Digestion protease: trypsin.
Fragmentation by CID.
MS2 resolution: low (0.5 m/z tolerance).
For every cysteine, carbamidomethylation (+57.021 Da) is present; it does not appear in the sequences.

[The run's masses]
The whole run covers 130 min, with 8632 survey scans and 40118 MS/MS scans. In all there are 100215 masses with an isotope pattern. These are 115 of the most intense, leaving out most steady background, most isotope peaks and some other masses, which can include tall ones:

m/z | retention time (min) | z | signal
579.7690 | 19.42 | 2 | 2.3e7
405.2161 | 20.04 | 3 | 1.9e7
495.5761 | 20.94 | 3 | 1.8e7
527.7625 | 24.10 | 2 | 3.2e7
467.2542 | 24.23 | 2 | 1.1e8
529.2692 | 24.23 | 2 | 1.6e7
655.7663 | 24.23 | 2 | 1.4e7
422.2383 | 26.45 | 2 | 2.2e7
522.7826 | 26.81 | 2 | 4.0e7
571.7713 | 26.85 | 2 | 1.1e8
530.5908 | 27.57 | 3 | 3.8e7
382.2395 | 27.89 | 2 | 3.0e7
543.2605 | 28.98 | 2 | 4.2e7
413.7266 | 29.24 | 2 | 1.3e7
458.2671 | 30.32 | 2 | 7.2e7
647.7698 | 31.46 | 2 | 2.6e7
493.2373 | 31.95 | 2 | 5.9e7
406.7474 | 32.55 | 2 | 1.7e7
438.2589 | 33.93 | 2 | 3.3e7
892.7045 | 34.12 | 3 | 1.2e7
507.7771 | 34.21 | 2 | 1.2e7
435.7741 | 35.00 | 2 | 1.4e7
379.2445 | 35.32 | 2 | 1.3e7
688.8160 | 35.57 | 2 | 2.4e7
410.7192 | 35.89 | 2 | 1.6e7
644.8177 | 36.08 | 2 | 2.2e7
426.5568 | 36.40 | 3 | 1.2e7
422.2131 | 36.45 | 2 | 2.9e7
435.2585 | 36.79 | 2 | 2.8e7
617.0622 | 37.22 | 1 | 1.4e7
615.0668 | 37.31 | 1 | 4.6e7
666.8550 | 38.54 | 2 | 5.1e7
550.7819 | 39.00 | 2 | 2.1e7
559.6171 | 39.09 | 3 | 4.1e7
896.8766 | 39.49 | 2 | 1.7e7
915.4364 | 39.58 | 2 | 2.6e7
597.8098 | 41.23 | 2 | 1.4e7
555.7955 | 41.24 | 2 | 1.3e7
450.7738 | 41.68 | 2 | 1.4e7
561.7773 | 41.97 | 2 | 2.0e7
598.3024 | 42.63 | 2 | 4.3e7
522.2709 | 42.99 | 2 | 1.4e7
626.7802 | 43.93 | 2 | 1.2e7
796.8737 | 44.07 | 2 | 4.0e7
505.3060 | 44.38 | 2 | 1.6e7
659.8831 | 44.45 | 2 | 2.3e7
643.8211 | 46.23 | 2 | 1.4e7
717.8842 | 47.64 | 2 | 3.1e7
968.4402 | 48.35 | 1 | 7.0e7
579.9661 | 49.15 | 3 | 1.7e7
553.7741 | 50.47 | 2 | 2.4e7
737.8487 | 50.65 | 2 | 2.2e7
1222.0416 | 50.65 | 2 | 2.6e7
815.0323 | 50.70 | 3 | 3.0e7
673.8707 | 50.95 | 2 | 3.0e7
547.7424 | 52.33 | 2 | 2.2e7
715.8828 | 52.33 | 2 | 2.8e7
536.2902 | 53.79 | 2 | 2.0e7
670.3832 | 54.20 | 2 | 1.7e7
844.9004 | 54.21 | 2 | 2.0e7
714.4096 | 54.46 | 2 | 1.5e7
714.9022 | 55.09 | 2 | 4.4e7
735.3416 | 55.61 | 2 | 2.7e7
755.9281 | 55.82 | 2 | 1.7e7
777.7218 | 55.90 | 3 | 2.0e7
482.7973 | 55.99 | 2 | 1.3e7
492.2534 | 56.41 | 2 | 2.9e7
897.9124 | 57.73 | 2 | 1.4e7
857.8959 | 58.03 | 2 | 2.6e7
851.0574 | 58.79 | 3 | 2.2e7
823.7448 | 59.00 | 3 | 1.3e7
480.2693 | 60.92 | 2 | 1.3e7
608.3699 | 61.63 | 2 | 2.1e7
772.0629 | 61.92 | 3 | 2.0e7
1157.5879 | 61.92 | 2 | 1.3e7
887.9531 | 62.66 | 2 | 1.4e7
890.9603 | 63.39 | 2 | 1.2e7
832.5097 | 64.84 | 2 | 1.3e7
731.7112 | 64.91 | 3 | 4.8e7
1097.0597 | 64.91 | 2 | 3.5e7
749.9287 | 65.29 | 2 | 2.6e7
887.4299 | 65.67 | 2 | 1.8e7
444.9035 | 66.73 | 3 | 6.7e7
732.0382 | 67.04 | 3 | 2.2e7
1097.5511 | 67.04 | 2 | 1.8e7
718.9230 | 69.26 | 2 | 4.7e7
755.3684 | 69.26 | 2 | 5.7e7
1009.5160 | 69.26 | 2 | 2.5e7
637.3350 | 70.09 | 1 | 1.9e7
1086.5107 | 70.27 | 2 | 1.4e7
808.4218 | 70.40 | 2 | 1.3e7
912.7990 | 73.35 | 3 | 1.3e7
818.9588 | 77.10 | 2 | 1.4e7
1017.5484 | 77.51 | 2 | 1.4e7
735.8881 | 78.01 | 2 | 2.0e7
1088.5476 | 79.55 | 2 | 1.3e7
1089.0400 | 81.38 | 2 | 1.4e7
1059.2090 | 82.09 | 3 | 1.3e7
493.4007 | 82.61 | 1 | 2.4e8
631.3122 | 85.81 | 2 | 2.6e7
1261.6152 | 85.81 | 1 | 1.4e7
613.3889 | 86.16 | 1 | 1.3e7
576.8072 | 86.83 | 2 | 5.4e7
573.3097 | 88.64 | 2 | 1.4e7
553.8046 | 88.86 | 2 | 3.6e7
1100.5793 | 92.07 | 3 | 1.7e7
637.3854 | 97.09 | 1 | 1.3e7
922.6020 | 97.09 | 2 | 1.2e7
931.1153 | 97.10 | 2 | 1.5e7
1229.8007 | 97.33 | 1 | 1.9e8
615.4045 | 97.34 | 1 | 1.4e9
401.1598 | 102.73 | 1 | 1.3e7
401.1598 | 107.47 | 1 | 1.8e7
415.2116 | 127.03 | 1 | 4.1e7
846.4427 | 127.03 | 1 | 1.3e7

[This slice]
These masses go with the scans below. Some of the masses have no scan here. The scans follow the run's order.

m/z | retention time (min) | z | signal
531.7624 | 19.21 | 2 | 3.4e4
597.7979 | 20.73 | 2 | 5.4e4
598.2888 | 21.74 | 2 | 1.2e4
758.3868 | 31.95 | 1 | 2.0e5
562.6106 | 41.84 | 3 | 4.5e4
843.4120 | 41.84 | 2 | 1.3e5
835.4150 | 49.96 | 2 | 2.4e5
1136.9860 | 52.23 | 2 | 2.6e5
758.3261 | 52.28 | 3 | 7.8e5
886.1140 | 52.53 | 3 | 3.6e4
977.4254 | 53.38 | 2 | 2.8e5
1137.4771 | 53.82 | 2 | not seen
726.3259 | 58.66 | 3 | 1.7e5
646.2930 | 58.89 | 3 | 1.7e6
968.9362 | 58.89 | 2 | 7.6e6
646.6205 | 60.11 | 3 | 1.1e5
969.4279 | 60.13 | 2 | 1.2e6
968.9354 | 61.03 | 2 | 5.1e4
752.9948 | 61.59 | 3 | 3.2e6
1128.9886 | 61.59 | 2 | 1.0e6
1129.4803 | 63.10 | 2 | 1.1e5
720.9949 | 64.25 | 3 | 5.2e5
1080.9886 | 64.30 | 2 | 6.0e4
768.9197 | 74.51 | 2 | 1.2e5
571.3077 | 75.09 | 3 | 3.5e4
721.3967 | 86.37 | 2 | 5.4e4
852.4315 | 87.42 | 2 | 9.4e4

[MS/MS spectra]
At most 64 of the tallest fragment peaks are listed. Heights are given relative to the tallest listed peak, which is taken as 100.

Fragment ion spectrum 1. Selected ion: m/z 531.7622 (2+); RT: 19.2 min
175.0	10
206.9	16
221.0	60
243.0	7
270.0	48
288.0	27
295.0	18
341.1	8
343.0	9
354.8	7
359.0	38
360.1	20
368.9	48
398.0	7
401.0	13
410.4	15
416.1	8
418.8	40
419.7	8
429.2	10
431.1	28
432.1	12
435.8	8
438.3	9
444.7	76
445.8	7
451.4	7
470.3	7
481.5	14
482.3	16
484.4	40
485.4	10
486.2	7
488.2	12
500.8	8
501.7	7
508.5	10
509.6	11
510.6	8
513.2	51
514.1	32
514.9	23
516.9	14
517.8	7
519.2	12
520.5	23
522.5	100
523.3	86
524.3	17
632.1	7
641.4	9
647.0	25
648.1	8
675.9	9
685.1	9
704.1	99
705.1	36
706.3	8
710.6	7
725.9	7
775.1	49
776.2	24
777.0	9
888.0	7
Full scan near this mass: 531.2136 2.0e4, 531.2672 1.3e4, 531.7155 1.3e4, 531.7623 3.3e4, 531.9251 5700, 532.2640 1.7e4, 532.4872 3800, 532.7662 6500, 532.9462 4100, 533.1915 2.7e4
Peak assignments: y1 or b2 175.0, b3-H2O 270.0, b3 288.0, b4-H2O 341.1, y3-NH3 343.0, b4 359.0, b5-H2O 398.0, b5 416.1, y4 431.1, y9++ 444.7, y10++ 488.2, precursor-H2O++ 522.5, b7 632.1, y6 647.0, y6 13C 648.1, b8-H2O 685.1, y7 704.1, y7 13C 705.1, y8 775.1, y8 13C 776.2
Possible peptides:
1. SSLAGDTANAR - 99%

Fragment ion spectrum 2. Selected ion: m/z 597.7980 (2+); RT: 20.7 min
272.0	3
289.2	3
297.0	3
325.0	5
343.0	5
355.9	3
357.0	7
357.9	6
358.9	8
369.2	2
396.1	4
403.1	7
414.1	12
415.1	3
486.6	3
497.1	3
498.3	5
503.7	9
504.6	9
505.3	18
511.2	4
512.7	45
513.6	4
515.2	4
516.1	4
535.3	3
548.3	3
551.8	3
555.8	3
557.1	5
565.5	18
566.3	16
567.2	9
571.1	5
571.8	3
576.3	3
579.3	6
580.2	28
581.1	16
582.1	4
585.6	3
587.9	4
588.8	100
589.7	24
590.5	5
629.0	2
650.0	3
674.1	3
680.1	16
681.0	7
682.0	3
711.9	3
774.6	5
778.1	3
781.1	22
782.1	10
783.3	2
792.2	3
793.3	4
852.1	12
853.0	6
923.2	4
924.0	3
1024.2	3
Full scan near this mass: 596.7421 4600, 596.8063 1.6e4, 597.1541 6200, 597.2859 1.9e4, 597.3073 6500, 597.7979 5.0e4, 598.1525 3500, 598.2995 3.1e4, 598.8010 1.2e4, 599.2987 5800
Peak assignments: y2 289.2, b4-H2O 325.0, b4 343.0, b5-H2O 396.1, y3 403.1, b5 414.1, b5 13C 415.1, b6-H2O 497.1, y9-H2O++ 503.7, y9++ 512.7, b6 515.2, precursor-H2O++ 588.8, b7 629.0, y5 680.1, y5 13C 681.0, y6 781.1, y6 13C 782.1, b8 792.2, y7 852.1, y7 13C 853.0, y8 923.2, y9 1024.2
Possible peptides:
1. AVTAATNYNNR - 99%

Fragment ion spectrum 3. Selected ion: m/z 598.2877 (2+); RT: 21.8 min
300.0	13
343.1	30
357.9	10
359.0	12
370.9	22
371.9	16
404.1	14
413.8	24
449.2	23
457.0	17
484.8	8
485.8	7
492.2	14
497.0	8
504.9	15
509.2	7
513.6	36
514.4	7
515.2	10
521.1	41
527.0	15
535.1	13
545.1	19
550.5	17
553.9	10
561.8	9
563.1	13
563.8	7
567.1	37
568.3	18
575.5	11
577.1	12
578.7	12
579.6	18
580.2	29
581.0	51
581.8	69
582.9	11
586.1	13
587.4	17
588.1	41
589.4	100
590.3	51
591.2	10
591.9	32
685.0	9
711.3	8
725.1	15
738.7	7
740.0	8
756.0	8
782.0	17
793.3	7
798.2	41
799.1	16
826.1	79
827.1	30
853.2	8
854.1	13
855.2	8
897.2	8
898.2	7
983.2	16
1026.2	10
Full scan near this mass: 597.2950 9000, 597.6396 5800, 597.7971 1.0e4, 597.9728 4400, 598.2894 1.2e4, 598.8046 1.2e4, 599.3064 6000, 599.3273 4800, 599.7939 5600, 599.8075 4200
Relative to scan 2, this peptide measures about 0.98 Da heavier. Shared peaks include that scan's b4, b5 and b6.
Peak assignments: b4 343.1, y3 404.1, b5 413.8, b6-H2O 497.0, y9++ 513.6, b6 515.2, y4 567.1, y4 13C 568.3, precursor-H2O++ 589.4, y6 782.0, y7 853.2
Possible peptides:
1. AVTAATNYNN(deam)R - 70%
2. AVTAATNYN(deam)NR - 15%
These differ only in where the modification sits.

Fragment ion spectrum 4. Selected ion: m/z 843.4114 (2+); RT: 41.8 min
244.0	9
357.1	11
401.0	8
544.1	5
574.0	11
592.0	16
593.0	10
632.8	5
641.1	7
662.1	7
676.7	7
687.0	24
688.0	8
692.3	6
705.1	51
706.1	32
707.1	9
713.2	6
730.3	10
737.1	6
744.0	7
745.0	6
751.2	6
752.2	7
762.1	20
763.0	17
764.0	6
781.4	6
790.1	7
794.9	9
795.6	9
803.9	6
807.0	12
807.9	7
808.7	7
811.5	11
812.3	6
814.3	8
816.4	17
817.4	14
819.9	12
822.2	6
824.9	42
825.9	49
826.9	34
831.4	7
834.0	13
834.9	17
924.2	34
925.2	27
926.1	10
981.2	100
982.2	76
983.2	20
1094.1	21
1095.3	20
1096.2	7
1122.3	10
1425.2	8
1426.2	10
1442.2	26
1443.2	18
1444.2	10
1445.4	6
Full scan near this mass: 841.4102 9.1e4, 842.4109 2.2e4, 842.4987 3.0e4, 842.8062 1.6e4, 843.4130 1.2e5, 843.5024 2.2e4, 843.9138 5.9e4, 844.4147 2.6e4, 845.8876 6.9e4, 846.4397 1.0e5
Peak assignments: y2 244.0, y3 357.1, b5-H2O 574.0, b5 592.0, b6-H2O 687.0, b6-H2O 13C 688.0, b6 705.1, y6 713.2, b7-H2O 744.0, b7 762.1, precursor-H2O++ 834.0, y8 924.2, y9 981.2, y9 13C 982.2, y10 1094.1, b13-NH3 1425.2, b13 1442.2, b13 13C 1443.2
Possible peptides:
1. SDM(ox)ELLGPNNQNLPK - 90%

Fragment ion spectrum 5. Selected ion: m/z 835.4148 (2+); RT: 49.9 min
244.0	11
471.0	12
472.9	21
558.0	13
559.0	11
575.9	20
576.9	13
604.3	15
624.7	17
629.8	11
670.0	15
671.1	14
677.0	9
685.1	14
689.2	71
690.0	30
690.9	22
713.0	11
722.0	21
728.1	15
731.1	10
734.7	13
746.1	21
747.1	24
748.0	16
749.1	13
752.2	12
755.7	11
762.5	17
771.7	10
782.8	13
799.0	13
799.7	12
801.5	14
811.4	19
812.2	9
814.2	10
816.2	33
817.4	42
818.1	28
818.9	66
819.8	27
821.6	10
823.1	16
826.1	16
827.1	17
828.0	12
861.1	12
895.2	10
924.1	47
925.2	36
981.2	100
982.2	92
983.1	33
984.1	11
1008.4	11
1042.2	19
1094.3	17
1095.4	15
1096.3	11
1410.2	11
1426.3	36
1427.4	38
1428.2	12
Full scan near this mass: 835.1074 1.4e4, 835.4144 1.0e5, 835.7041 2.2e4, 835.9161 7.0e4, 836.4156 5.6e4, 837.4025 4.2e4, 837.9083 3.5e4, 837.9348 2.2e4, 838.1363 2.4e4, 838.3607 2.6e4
Against scan 4, the neutral mass is about 15.99 Da lighter. Recurring here: that scan's y2, y6, y8, y9 and y10. Moved by the same mass: scan 4's b5 to 575.9, b6 to 689.2, b7 to 746.1, b13 to 1426.3.
Peak assignments: y2 244.0, y4 471.0, b5-H2O 558.0, b5 575.9, y11++ 604.3, b6 689.2, b6 13C 690.0, y6 713.0, b7-H2O 728.1, b7 746.1, precursor-H2O++ 826.1, y7 827.1, y8 924.1, y9 981.2, y10 1094.3, b13 1426.3, b13 13C 1427.4
Possible peptides:
1. SDMELLGPNNQNLPK - 99%

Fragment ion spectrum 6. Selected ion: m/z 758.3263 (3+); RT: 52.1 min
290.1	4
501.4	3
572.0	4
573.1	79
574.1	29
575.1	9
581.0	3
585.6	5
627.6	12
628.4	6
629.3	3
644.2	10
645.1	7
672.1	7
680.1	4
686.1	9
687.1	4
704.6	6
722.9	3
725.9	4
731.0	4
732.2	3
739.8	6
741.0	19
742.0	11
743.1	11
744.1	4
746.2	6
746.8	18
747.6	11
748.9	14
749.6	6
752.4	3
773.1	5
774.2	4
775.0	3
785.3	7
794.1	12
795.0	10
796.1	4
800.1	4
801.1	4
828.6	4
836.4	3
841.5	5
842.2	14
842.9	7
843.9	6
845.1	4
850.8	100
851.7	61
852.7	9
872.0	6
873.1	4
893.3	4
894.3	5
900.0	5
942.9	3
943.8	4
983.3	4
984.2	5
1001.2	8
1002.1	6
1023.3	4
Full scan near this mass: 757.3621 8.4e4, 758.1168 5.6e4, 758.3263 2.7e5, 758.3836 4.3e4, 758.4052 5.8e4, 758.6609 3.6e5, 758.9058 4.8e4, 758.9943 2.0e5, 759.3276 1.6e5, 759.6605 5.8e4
Peak assignments: y5 573.1, y5 13C 574.1, b10-H2O++ 627.6, y6 686.1, y6 13C 687.1, b13++ 794.1, y7 800.1, b14++ 850.8, y9 1001.2, y9 13C 1002.1
Possible peptides:
1. ECQCFAM(ox)ESISNNIPSVDR - 90%

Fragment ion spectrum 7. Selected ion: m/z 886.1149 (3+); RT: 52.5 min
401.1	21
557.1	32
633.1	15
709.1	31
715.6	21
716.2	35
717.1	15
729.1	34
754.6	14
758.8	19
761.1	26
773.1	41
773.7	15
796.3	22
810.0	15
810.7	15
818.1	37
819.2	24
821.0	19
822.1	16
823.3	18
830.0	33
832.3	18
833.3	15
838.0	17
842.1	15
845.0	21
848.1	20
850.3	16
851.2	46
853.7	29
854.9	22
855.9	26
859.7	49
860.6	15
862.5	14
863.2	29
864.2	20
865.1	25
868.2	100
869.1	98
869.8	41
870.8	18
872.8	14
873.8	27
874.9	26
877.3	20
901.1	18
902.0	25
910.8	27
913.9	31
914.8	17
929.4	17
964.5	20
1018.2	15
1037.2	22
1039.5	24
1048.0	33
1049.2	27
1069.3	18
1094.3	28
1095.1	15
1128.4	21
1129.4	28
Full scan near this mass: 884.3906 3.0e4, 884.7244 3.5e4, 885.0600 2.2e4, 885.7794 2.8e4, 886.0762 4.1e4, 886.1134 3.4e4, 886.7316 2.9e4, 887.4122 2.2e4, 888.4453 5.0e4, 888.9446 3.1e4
Peak assignments: y6 633.1, y15++ 709.1, b8 729.1, y8 761.1, y9 818.1, y11 1018.2, y23++ 1048.0
Possible peptides:
1. SLSSGEPAPANLGGGQTISIGGAAETNAK with an M+1 precursor - 45%

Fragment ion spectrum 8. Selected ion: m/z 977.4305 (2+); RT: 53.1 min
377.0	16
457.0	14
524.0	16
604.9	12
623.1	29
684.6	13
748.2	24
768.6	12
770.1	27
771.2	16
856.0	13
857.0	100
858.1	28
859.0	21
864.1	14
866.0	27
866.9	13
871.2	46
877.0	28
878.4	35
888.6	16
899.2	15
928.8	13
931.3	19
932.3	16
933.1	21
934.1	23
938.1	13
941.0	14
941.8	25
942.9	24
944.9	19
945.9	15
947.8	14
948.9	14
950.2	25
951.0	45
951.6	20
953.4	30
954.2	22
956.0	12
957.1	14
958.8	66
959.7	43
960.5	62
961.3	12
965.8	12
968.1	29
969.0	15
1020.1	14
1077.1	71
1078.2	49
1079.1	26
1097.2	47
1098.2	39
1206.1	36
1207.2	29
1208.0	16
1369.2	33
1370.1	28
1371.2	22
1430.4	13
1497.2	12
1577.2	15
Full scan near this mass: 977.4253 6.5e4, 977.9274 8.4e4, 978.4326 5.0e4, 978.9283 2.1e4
Peak assignments: y3 377.0, b4 457.0, y4 524.0, y5-H2O 604.9, y5 623.1, b6 748.2, y6 770.1, y6 13C 771.2, y7 857.0, y7 13C 858.1, y14++ 871.2, b7 877.0, b8 934.1, precursor-H2O++ 968.1, y8 1020.1, y9 1077.1, y9 13C 1078.2, b9 1097.2, b9 13C 1098.2, y10 1206.1, y10 13C 1207.2, y11 1369.2, y11 13C 1370.1, b12 1430.4, y12 1497.2
Possible peptides:
1. LVEDQYEGYSFVM(ox)N(deam)DK - 85%

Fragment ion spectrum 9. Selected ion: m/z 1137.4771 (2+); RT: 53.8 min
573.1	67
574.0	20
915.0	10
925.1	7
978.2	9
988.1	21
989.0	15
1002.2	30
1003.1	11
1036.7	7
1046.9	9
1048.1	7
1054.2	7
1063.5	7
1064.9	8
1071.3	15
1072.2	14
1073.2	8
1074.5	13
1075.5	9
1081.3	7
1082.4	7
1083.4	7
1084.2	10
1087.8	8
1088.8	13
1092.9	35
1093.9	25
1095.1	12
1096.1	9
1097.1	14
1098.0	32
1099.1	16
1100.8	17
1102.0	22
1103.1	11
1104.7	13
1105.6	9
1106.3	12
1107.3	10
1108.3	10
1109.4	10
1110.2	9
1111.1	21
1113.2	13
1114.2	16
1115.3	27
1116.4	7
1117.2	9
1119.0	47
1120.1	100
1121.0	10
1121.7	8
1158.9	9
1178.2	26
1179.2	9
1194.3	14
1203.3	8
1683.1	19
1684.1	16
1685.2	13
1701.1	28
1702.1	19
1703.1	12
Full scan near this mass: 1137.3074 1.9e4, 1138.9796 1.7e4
Peak assignments: y5 573.1, y5 13C 574.0, a7 or y8 915.0, b7-H2O 925.1, y9 1002.2, y9 13C 1003.1, b8-H2O 1054.2, y10 1115.3, y10 13C 1116.4
Possible peptides:
1. ECQCFAM(ox)ESISNN(deam)IPSVDR - 20%
2. ECQCFAM(ox)ESISN(deam)NIPSVDR - 15%
These differ only in where the modification sits.

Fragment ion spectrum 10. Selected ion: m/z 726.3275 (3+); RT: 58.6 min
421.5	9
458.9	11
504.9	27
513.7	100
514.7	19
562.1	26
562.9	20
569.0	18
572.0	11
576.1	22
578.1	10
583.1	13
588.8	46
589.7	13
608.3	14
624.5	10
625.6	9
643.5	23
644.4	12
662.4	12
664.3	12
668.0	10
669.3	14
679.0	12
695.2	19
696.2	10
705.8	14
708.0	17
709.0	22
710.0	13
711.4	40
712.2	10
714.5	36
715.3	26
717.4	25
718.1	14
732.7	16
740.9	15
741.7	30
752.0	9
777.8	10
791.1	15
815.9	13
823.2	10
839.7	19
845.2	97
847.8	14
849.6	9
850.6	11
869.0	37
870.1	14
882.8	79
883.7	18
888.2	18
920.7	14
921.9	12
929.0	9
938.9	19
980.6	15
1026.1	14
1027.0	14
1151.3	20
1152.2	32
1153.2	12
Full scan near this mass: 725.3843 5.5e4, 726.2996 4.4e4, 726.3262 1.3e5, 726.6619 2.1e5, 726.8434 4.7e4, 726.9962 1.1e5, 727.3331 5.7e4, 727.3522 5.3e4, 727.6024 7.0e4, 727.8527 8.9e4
Peak assignments: y9++ 513.7, y13++ 741.7, b17++ 980.6
Possible peptides:
1. GDYFLVGHDFPSYM(ox)DAQAK - 99%

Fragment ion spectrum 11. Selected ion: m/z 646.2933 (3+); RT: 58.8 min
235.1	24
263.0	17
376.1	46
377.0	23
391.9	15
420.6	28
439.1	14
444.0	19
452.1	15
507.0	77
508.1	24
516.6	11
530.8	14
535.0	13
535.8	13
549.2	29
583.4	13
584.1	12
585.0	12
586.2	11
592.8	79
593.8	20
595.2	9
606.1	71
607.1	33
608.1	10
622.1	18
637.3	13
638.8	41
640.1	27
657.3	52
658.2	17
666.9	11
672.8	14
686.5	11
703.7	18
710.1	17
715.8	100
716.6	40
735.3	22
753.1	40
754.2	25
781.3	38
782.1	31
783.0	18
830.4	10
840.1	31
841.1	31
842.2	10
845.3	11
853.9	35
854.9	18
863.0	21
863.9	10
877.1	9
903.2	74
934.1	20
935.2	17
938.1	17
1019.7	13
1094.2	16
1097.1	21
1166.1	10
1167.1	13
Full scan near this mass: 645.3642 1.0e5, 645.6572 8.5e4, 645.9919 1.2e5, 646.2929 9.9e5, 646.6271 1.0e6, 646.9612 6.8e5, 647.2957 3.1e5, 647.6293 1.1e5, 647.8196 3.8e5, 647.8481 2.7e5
Relative to scan 8, this peptide measures about 16.99 Da lighter. The peaks in common include scan 8's b7, b8 and b9. Shifted by that mass, divided by the ion's charge: that scan's y4 to 507.0, y5 to 606.1, y6 to 753.1, y7 to 840.1, y14++ to 863.0.
Peak assignments: y3 376.1, y7++ 420.6, b4-H2O or b7++ 439.1, y4 507.0, y4 13C 508.1, y9++ 530.8, b9++ 549.2, b10++ 592.8, y10++ 595.2, y5 606.1, y5 13C 607.1, precursor-H2O+++ 640.1, b11-H2O++ 657.3, b12++ 715.8, y6 753.1, y6 13C 754.2, b13++ 781.3, y7 840.1, y14++ 863.0, b7 877.1, b8 934.1, b9 1097.1
Possible peptides:
1. LVEDQYEGYSFVMNDK - 99%

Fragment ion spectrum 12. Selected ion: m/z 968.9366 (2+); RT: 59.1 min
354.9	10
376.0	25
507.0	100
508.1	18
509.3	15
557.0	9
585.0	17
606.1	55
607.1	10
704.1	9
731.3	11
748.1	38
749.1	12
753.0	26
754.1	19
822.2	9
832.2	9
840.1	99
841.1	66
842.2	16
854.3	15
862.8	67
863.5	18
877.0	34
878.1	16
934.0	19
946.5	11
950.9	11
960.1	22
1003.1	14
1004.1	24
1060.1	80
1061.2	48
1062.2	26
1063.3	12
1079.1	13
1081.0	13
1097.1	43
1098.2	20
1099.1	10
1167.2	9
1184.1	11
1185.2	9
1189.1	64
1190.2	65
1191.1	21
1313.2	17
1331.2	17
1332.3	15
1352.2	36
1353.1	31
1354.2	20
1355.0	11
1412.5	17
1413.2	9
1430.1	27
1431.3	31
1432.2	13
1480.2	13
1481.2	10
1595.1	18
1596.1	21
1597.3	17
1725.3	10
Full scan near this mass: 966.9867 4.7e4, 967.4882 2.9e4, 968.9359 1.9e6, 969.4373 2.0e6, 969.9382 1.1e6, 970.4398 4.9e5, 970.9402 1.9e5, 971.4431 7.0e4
The same neutral mass as scan 11, in a different charge state and at about the same time. Recurring here: scan 11's b8, b9, y3, y4, y5, y6, y7 and y14++.
Peak assignments: y3 376.0, y4 507.0, y4 13C 508.1, a5 557.0, b5 585.0, y5 606.1, y5 13C 607.1, b6 748.1, b6 13C 749.1, y6 753.0, y7 840.1, y7 13C 841.1, y14++ 862.8, b7 877.0, b7 13C 878.1, b8 934.0, y8 1003.1, y9 1060.1, y9 13C 1061.2, b9-H2O 1079.1, b9 1097.1, b9 13C 1098.2, b10-NH3 1167.2, b10 1184.1, b10 13C 1185.2, y10 1189.1, b11-H2O 1313.2, b11 1331.2, b11 13C 1332.3, y11 1352.2, y11 13C 1353.1, b12-H2O 1412.5, b12-NH3 1413.2, b12 1430.1, y12 1480.2, y12 13C 1481.2
Possible peptides:
1. LVEDQYEGYSFVMNDK - 99%

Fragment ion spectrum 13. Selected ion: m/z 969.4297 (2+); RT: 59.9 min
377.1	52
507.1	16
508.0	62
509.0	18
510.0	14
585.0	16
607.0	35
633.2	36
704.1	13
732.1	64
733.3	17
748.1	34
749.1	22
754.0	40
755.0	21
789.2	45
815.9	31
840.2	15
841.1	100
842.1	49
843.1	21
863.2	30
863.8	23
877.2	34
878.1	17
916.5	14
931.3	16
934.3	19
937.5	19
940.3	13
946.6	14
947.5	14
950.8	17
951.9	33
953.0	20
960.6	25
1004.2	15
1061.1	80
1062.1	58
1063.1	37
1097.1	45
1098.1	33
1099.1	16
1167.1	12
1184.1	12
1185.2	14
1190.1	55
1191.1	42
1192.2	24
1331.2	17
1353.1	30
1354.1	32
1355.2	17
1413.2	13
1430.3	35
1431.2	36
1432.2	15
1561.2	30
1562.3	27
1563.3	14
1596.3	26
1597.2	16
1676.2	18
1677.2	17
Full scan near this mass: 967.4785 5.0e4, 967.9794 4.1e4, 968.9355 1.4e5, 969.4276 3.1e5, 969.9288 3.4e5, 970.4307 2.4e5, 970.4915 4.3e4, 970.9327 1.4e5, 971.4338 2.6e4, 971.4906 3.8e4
Compared with scan 12, the neutral mass is about 0.99 Da heavier. Shared peaks include scan 12's b5, b6, b7, b8, b9, b10, b12 and y14++.
Peak assignments: y3 377.1, y4 508.0, y4 13C 509.0, b5 585.0, y5 607.0, b6 748.1, y6 754.0, y6 13C 755.0, y7 841.1, y7 13C 842.1, y14++ 863.2, b7 877.2, b7 13C 878.1, b8 934.3, y8 1004.2, y9 1061.1, y9 13C 1062.1, b9 1097.1, b9 13C 1098.1, b10 1184.1, y10 1190.1, y10 13C 1191.1, y11 1353.1, y11 13C 1354.1, b12 1430.3, b12 13C 1431.2, y13 1596.3, y13 13C 1597.2
Possible peptides:
1. LVEDQYEGYSFVMN(deam)DK - 90%

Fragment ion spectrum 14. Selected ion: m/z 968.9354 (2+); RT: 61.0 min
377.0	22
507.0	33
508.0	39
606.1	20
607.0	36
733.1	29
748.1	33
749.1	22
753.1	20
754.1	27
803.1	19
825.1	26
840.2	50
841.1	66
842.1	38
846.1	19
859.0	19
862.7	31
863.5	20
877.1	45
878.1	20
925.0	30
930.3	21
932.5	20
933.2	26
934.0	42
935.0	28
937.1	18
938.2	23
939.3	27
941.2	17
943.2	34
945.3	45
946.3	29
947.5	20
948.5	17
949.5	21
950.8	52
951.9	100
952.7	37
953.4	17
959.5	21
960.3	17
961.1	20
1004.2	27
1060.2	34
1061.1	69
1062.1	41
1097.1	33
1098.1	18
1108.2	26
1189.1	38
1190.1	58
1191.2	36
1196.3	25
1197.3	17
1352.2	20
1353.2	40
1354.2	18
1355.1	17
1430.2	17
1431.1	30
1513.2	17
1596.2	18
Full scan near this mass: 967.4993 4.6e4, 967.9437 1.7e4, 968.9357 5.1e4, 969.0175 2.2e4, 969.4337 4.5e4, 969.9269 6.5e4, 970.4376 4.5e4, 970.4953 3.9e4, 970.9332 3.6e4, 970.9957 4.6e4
Same neutral mass as scan 11, at another charge, but 2 min later. The peaks in common include that scan's b7, b8, b9, y4, y5, y6, y7 and y14++.
Peak assignments: y4 507.0, y5 606.1, b6 748.1, y6 753.1, y7 840.2, b7-H2O 859.0, y14++ 862.7, b7 877.1, b7 13C 878.1, b8 934.0, b8 13C 935.0, precursor-H2O++ 959.5, y9 1060.2, b9 1097.1, b9 13C 1098.1, y10 1189.1, y11 1352.2, b12 1430.2
Possible peptides:
1. LVEDQYEGYSFVMNDK - 99%

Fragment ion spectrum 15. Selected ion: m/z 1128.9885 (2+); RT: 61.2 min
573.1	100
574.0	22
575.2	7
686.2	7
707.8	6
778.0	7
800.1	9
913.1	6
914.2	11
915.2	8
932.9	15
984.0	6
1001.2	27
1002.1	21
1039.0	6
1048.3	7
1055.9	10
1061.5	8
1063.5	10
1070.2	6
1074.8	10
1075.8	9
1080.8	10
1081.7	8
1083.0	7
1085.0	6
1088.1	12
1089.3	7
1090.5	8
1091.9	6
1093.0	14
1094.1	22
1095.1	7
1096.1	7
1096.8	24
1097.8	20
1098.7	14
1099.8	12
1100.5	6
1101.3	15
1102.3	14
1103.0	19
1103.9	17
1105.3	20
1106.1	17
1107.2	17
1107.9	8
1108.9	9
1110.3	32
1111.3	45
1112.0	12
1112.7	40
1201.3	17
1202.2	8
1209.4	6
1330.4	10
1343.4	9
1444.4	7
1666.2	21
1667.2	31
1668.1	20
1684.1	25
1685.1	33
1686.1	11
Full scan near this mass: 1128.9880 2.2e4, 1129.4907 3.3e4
Against scan 6, this peptide measures about 15.99 Da lighter. Shared peaks include that scan's y5, y6, y7 and y9.
Peak assignments: y5 573.1, y5 13C 574.0, y6 686.2, b6-H2O 778.0, y7 800.1, y8 914.2, y8 13C 915.2, y9 1001.2, y9 13C 1002.1, b8-NH3 1039.0, y11 1201.3, y11 13C 1202.2, y12 1330.4, b11 1343.4, y13-NH3 1444.4
Possible peptides:
1. ECQCFAMESISNNIPSVDR - 90%

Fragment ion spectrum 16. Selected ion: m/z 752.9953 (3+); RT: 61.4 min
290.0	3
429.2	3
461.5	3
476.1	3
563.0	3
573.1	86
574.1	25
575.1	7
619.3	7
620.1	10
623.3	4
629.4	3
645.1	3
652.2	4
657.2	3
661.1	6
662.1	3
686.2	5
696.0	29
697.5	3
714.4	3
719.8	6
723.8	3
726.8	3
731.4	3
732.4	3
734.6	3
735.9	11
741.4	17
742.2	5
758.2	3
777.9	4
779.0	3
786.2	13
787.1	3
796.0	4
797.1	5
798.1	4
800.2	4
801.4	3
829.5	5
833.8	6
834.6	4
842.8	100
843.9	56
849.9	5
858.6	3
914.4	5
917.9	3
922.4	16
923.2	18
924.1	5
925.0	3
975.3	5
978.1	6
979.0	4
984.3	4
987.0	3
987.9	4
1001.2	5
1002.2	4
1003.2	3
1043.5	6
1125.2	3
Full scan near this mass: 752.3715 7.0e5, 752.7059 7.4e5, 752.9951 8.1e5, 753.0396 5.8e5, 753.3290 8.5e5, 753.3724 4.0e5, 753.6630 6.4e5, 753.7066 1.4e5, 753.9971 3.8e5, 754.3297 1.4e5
Same neutral mass as scan 15, in a different charge state and at about the same time. The peaks in common include that scan's y5, y6, y7 and y8.
Peak assignments: y4 476.1, y5 573.1, y5 13C 574.1, b10-H2O++ or b10-NH3++ 620.1, y6 686.2, y13++ 731.4, b13++ 786.2, b6 796.0, y7 800.2, b14++ 842.8, y8 914.4
Possible peptides:
1. ECQCFAMESISNNIPSVDR - 90%

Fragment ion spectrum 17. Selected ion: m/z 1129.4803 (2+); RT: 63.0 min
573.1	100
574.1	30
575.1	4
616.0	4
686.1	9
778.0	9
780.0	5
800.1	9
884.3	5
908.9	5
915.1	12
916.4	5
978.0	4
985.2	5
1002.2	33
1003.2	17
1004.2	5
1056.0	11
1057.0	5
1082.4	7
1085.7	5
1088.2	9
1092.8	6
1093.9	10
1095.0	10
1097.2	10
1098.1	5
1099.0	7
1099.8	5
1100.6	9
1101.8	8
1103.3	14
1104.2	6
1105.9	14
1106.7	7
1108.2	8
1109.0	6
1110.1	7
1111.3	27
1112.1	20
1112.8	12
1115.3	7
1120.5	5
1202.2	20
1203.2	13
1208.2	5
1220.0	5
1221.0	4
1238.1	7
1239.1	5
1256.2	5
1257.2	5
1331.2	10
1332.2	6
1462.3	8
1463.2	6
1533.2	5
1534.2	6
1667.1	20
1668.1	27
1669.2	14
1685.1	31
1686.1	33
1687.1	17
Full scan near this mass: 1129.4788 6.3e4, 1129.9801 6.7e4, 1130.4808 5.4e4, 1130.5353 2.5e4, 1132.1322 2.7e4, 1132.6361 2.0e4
Relative to scan 16, this peptide measures about 0.98 Da heavier. Recurring here: scan 16's y5, y6 and y7.
Peak assignments: y5 573.1, y5 13C 574.1, y6 686.1, b6-H2O 778.0, y7 800.1, b7-H2O 908.9, y8 915.1, y9 1002.2, y9 13C 1003.2, b8 1056.0, b8 13C 1057.0, y10-H2O 1097.2, y10 1115.3, y11 1202.2, y11 13C 1203.2, b10-H2O 1238.1, b10 1256.2, b10 13C 1257.2, y12 1331.2, y12 13C 1332.2, y13 1462.3, y13 13C 1463.2
Possible peptides:
1. ECQCFAMESISN(deam)NIPSVDR - 65%
2. ECQCFAMESISNN(deam)IPSVDR - 35%
These differ only in where the modification sits.

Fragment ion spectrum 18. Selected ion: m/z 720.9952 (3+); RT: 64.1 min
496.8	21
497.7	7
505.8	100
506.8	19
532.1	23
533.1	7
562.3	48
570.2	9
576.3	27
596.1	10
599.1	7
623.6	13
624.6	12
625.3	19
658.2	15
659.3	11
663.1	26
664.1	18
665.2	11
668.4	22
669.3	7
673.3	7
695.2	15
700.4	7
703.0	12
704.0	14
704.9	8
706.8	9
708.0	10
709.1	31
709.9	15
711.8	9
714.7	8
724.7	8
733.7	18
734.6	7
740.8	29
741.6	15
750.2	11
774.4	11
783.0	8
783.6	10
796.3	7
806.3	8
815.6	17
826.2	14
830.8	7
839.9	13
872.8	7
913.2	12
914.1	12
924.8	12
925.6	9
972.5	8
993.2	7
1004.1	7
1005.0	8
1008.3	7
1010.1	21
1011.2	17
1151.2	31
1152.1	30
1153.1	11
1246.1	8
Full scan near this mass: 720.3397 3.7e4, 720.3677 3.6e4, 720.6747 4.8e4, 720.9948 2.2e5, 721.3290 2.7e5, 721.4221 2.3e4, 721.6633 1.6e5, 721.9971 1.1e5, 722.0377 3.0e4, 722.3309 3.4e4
Relative to scan 10, the neutral mass is about 16.00 Da lighter. Moved by the same mass, divided by the ion's charge: scan 10's b17++ to 972.5, y9++ to 505.8, y13++ to 733.7.
Peak assignments: y9++ 505.8, y5 532.1, y5 13C 533.1, b10++ 576.3, b5 596.1, y6 663.1, b12++ 668.4, b6 695.2, y13-H2O++ 724.7, y13++ 733.7, b13-H2O++ 740.8, b13++ 750.2, y14++ 783.6, b14-H2O++ 806.3, b14++ 815.6, y7 826.2, y15-H2O++ 830.8, y15++ 839.9, b15++ 872.8, y8 or y16++ 913.2, b17++ 972.5, y9-NH3 993.2, b9 1004.1, b10 1151.2
Possible peptides:
1. GDYFLVGHDFPSYMDAQAK - 99%

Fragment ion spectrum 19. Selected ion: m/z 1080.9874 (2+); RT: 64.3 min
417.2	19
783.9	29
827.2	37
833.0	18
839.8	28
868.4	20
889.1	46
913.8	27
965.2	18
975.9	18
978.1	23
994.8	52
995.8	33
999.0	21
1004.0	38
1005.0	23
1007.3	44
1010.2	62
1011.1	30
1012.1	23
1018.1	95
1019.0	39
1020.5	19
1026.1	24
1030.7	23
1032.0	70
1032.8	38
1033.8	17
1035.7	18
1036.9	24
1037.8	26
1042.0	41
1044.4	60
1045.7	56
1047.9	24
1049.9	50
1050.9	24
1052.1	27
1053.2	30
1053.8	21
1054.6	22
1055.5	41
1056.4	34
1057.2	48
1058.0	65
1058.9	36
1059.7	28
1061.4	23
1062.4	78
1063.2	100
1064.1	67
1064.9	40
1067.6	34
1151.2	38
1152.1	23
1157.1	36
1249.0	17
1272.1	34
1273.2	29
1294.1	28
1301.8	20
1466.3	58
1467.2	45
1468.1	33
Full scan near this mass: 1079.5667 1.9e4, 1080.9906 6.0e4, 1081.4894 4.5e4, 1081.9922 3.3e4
Same neutral mass as scan 18, at another charge and at about the same time. Recurring here: that scan's b9, b10 and y15++.
Peak assignments: y4 417.2, y15++ 839.8, b8 889.1, y17++ 994.8, b9 1004.0, b9 13C 1005.0, y9 1010.2, y9 13C 1011.1, b10 1151.2, b10 13C 1152.1, y10 1157.1, y11 1272.1, y11 13C 1273.2, y13 1466.3, y13 13C 1467.2
Possible peptides:
1. GDYFLVGHDFPSYMDAQAK - 99%

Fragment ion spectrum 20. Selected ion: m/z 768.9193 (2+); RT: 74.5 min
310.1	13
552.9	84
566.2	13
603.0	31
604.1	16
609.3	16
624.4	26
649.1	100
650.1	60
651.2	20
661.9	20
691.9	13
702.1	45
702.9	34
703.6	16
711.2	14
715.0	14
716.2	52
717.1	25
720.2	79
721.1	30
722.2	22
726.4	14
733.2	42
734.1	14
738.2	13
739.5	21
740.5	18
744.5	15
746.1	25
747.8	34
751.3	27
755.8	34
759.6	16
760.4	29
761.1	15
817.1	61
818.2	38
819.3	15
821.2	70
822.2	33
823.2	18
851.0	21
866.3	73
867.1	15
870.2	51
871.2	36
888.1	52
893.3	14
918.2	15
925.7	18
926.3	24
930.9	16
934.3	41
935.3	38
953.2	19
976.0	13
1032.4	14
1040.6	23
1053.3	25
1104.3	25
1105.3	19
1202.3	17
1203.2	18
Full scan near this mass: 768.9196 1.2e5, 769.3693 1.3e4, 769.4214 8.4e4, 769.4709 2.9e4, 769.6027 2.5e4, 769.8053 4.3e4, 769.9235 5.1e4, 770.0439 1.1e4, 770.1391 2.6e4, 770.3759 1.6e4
Peak assignments: y2 310.1, b5 603.0, b5 13C 604.1, y5 649.1, y11++ 661.9, y12++ 711.2, b6 716.2, b6 13C 717.1, y6 720.2, y6 13C 721.1, precursor-H2O++ 759.6, b7 817.1, b7 13C 818.2, y7 821.2, y7 13C 822.2, b8 888.1, y8 934.3
Possible peptides:
1. DVQFLLTAPEIYK - 99%

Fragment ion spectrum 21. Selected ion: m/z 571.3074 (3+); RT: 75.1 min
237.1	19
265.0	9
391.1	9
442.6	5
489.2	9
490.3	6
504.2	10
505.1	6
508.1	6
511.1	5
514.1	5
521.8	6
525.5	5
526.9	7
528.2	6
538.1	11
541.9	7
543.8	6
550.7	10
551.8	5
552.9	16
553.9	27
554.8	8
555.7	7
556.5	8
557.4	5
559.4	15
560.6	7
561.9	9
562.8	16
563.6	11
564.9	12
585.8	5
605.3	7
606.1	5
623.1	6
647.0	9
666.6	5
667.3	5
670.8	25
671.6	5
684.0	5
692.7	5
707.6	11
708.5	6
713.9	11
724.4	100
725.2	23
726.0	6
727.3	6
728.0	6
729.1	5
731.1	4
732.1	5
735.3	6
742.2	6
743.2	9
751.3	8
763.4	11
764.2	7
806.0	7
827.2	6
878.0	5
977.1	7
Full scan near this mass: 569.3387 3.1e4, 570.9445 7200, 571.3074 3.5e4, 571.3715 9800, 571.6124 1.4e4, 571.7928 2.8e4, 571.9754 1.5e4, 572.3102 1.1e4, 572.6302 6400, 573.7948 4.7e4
Peak assignments: -
Possible peptides: none found

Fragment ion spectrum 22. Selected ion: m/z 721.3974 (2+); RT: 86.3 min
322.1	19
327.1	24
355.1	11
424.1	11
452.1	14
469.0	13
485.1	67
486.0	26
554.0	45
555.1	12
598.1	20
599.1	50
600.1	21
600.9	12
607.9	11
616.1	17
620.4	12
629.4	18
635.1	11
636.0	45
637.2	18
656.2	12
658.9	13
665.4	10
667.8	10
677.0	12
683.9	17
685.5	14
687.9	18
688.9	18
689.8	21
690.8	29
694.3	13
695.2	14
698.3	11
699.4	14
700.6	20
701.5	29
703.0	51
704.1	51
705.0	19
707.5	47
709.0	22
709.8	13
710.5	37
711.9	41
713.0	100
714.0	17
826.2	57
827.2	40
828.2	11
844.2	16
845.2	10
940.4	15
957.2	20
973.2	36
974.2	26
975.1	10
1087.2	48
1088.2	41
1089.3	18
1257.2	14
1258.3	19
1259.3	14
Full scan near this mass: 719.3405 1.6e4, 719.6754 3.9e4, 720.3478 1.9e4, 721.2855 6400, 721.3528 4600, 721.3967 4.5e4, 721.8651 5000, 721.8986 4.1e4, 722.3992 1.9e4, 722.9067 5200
Peak assignments: y2 322.1, a4 327.1, b4 355.1, b5-NH3 452.1, b5 469.0, y3 485.1, y3 13C 486.0, y4 598.1, b6-NH3 599.1, b6-NH3 13C 600.1, b6 616.1, y10++ 629.4, y5 713.0, y5 13C 714.0, y6 826.2, b8 844.2, b8 13C 845.2, b9 957.2, y7 973.2, y7 13C 974.2, y8 1087.2, y8 13C 1088.2
Possible peptides:
1. AIGLNFIDIYFR - 99%

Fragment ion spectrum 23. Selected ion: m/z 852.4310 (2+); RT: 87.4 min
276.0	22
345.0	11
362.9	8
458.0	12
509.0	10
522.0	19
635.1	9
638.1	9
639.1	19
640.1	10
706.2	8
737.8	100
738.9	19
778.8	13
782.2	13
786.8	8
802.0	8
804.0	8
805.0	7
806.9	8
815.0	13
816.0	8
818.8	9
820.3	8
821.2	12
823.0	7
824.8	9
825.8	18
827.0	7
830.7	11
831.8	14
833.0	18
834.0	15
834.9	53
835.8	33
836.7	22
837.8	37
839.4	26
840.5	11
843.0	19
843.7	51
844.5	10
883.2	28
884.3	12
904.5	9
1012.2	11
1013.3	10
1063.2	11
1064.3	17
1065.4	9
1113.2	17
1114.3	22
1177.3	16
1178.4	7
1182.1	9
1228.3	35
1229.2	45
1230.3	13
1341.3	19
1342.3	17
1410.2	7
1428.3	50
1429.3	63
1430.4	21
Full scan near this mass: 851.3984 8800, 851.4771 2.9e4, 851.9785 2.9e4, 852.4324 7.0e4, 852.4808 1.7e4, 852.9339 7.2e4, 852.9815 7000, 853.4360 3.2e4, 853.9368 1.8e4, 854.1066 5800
Peak assignments: b2 276.0, b3-H2O 345.0, b3 362.9, b4-H2O 458.0, y4 522.0, y5 635.1, y13++ 778.8, y6 782.2, b7-NH3 804.0, b7 821.2, precursor-H2O++ 843.0, y7 883.2, y7 13C 884.3, y8 1012.2, y9 1113.2, b10 1182.1, y10 1228.3, y11 1341.3, y11 13C 1342.3, y12-H2O 1410.2, y12 1428.3
Possible peptides:
1. FQSIDTETFLDFLK - 99%

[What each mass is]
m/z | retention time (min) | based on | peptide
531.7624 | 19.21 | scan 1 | SSLAGDTANAR
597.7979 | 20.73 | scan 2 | AVTAATNYNNR
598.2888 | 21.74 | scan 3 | AVTAATNYNN(deam)R (site uncertain)
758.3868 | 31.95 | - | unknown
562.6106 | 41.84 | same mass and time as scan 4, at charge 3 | SDM(ox)ELLGPNNQNLPK
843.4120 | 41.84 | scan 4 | SDM(ox)ELLGPNNQNLPK
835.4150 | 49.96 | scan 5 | SDMELLGPNNQNLPK
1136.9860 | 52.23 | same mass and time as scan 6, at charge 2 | ECQCFAM(ox)ESISNNIPSVDR
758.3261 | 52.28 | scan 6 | ECQCFAM(ox)ESISNNIPSVDR
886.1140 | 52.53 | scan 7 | SLSSGEPAPANLGGGQTISIGGAAETNAK with an M+1 precursor (only a guess)
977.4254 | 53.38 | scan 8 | LVEDQYEGYSFVM(ox)N(deam)DK
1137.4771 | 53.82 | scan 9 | ECQCFAM(ox)ESISNN(deam)IPSVDR (only a guess)
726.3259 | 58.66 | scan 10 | GDYFLVGHDFPSYM(ox)DAQAK
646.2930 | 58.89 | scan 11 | LVEDQYEGYSFVMNDK
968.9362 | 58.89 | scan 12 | LVEDQYEGYSFVMNDK
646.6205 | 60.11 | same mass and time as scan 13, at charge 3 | LVEDQYEGYSFVMN(deam)DK
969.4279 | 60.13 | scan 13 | LVEDQYEGYSFVMN(deam)DK
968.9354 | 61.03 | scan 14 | LVEDQYEGYSFVMNDK
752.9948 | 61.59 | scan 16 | ECQCFAMESISNNIPSVDR
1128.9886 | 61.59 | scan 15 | ECQCFAMESISNNIPSVDR
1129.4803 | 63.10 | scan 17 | ECQCFAMESISN(deam)NIPSVDR (site uncertain)
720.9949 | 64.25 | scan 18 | GDYFLVGHDFPSYMDAQAK
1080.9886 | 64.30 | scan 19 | GDYFLVGHDFPSYMDAQAK
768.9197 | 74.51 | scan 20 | DVQFLLTAPEIYK
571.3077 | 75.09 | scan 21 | unknown
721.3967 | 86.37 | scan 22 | AIGLNFIDIYFR
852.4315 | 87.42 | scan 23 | FQSIDTETFLDFLK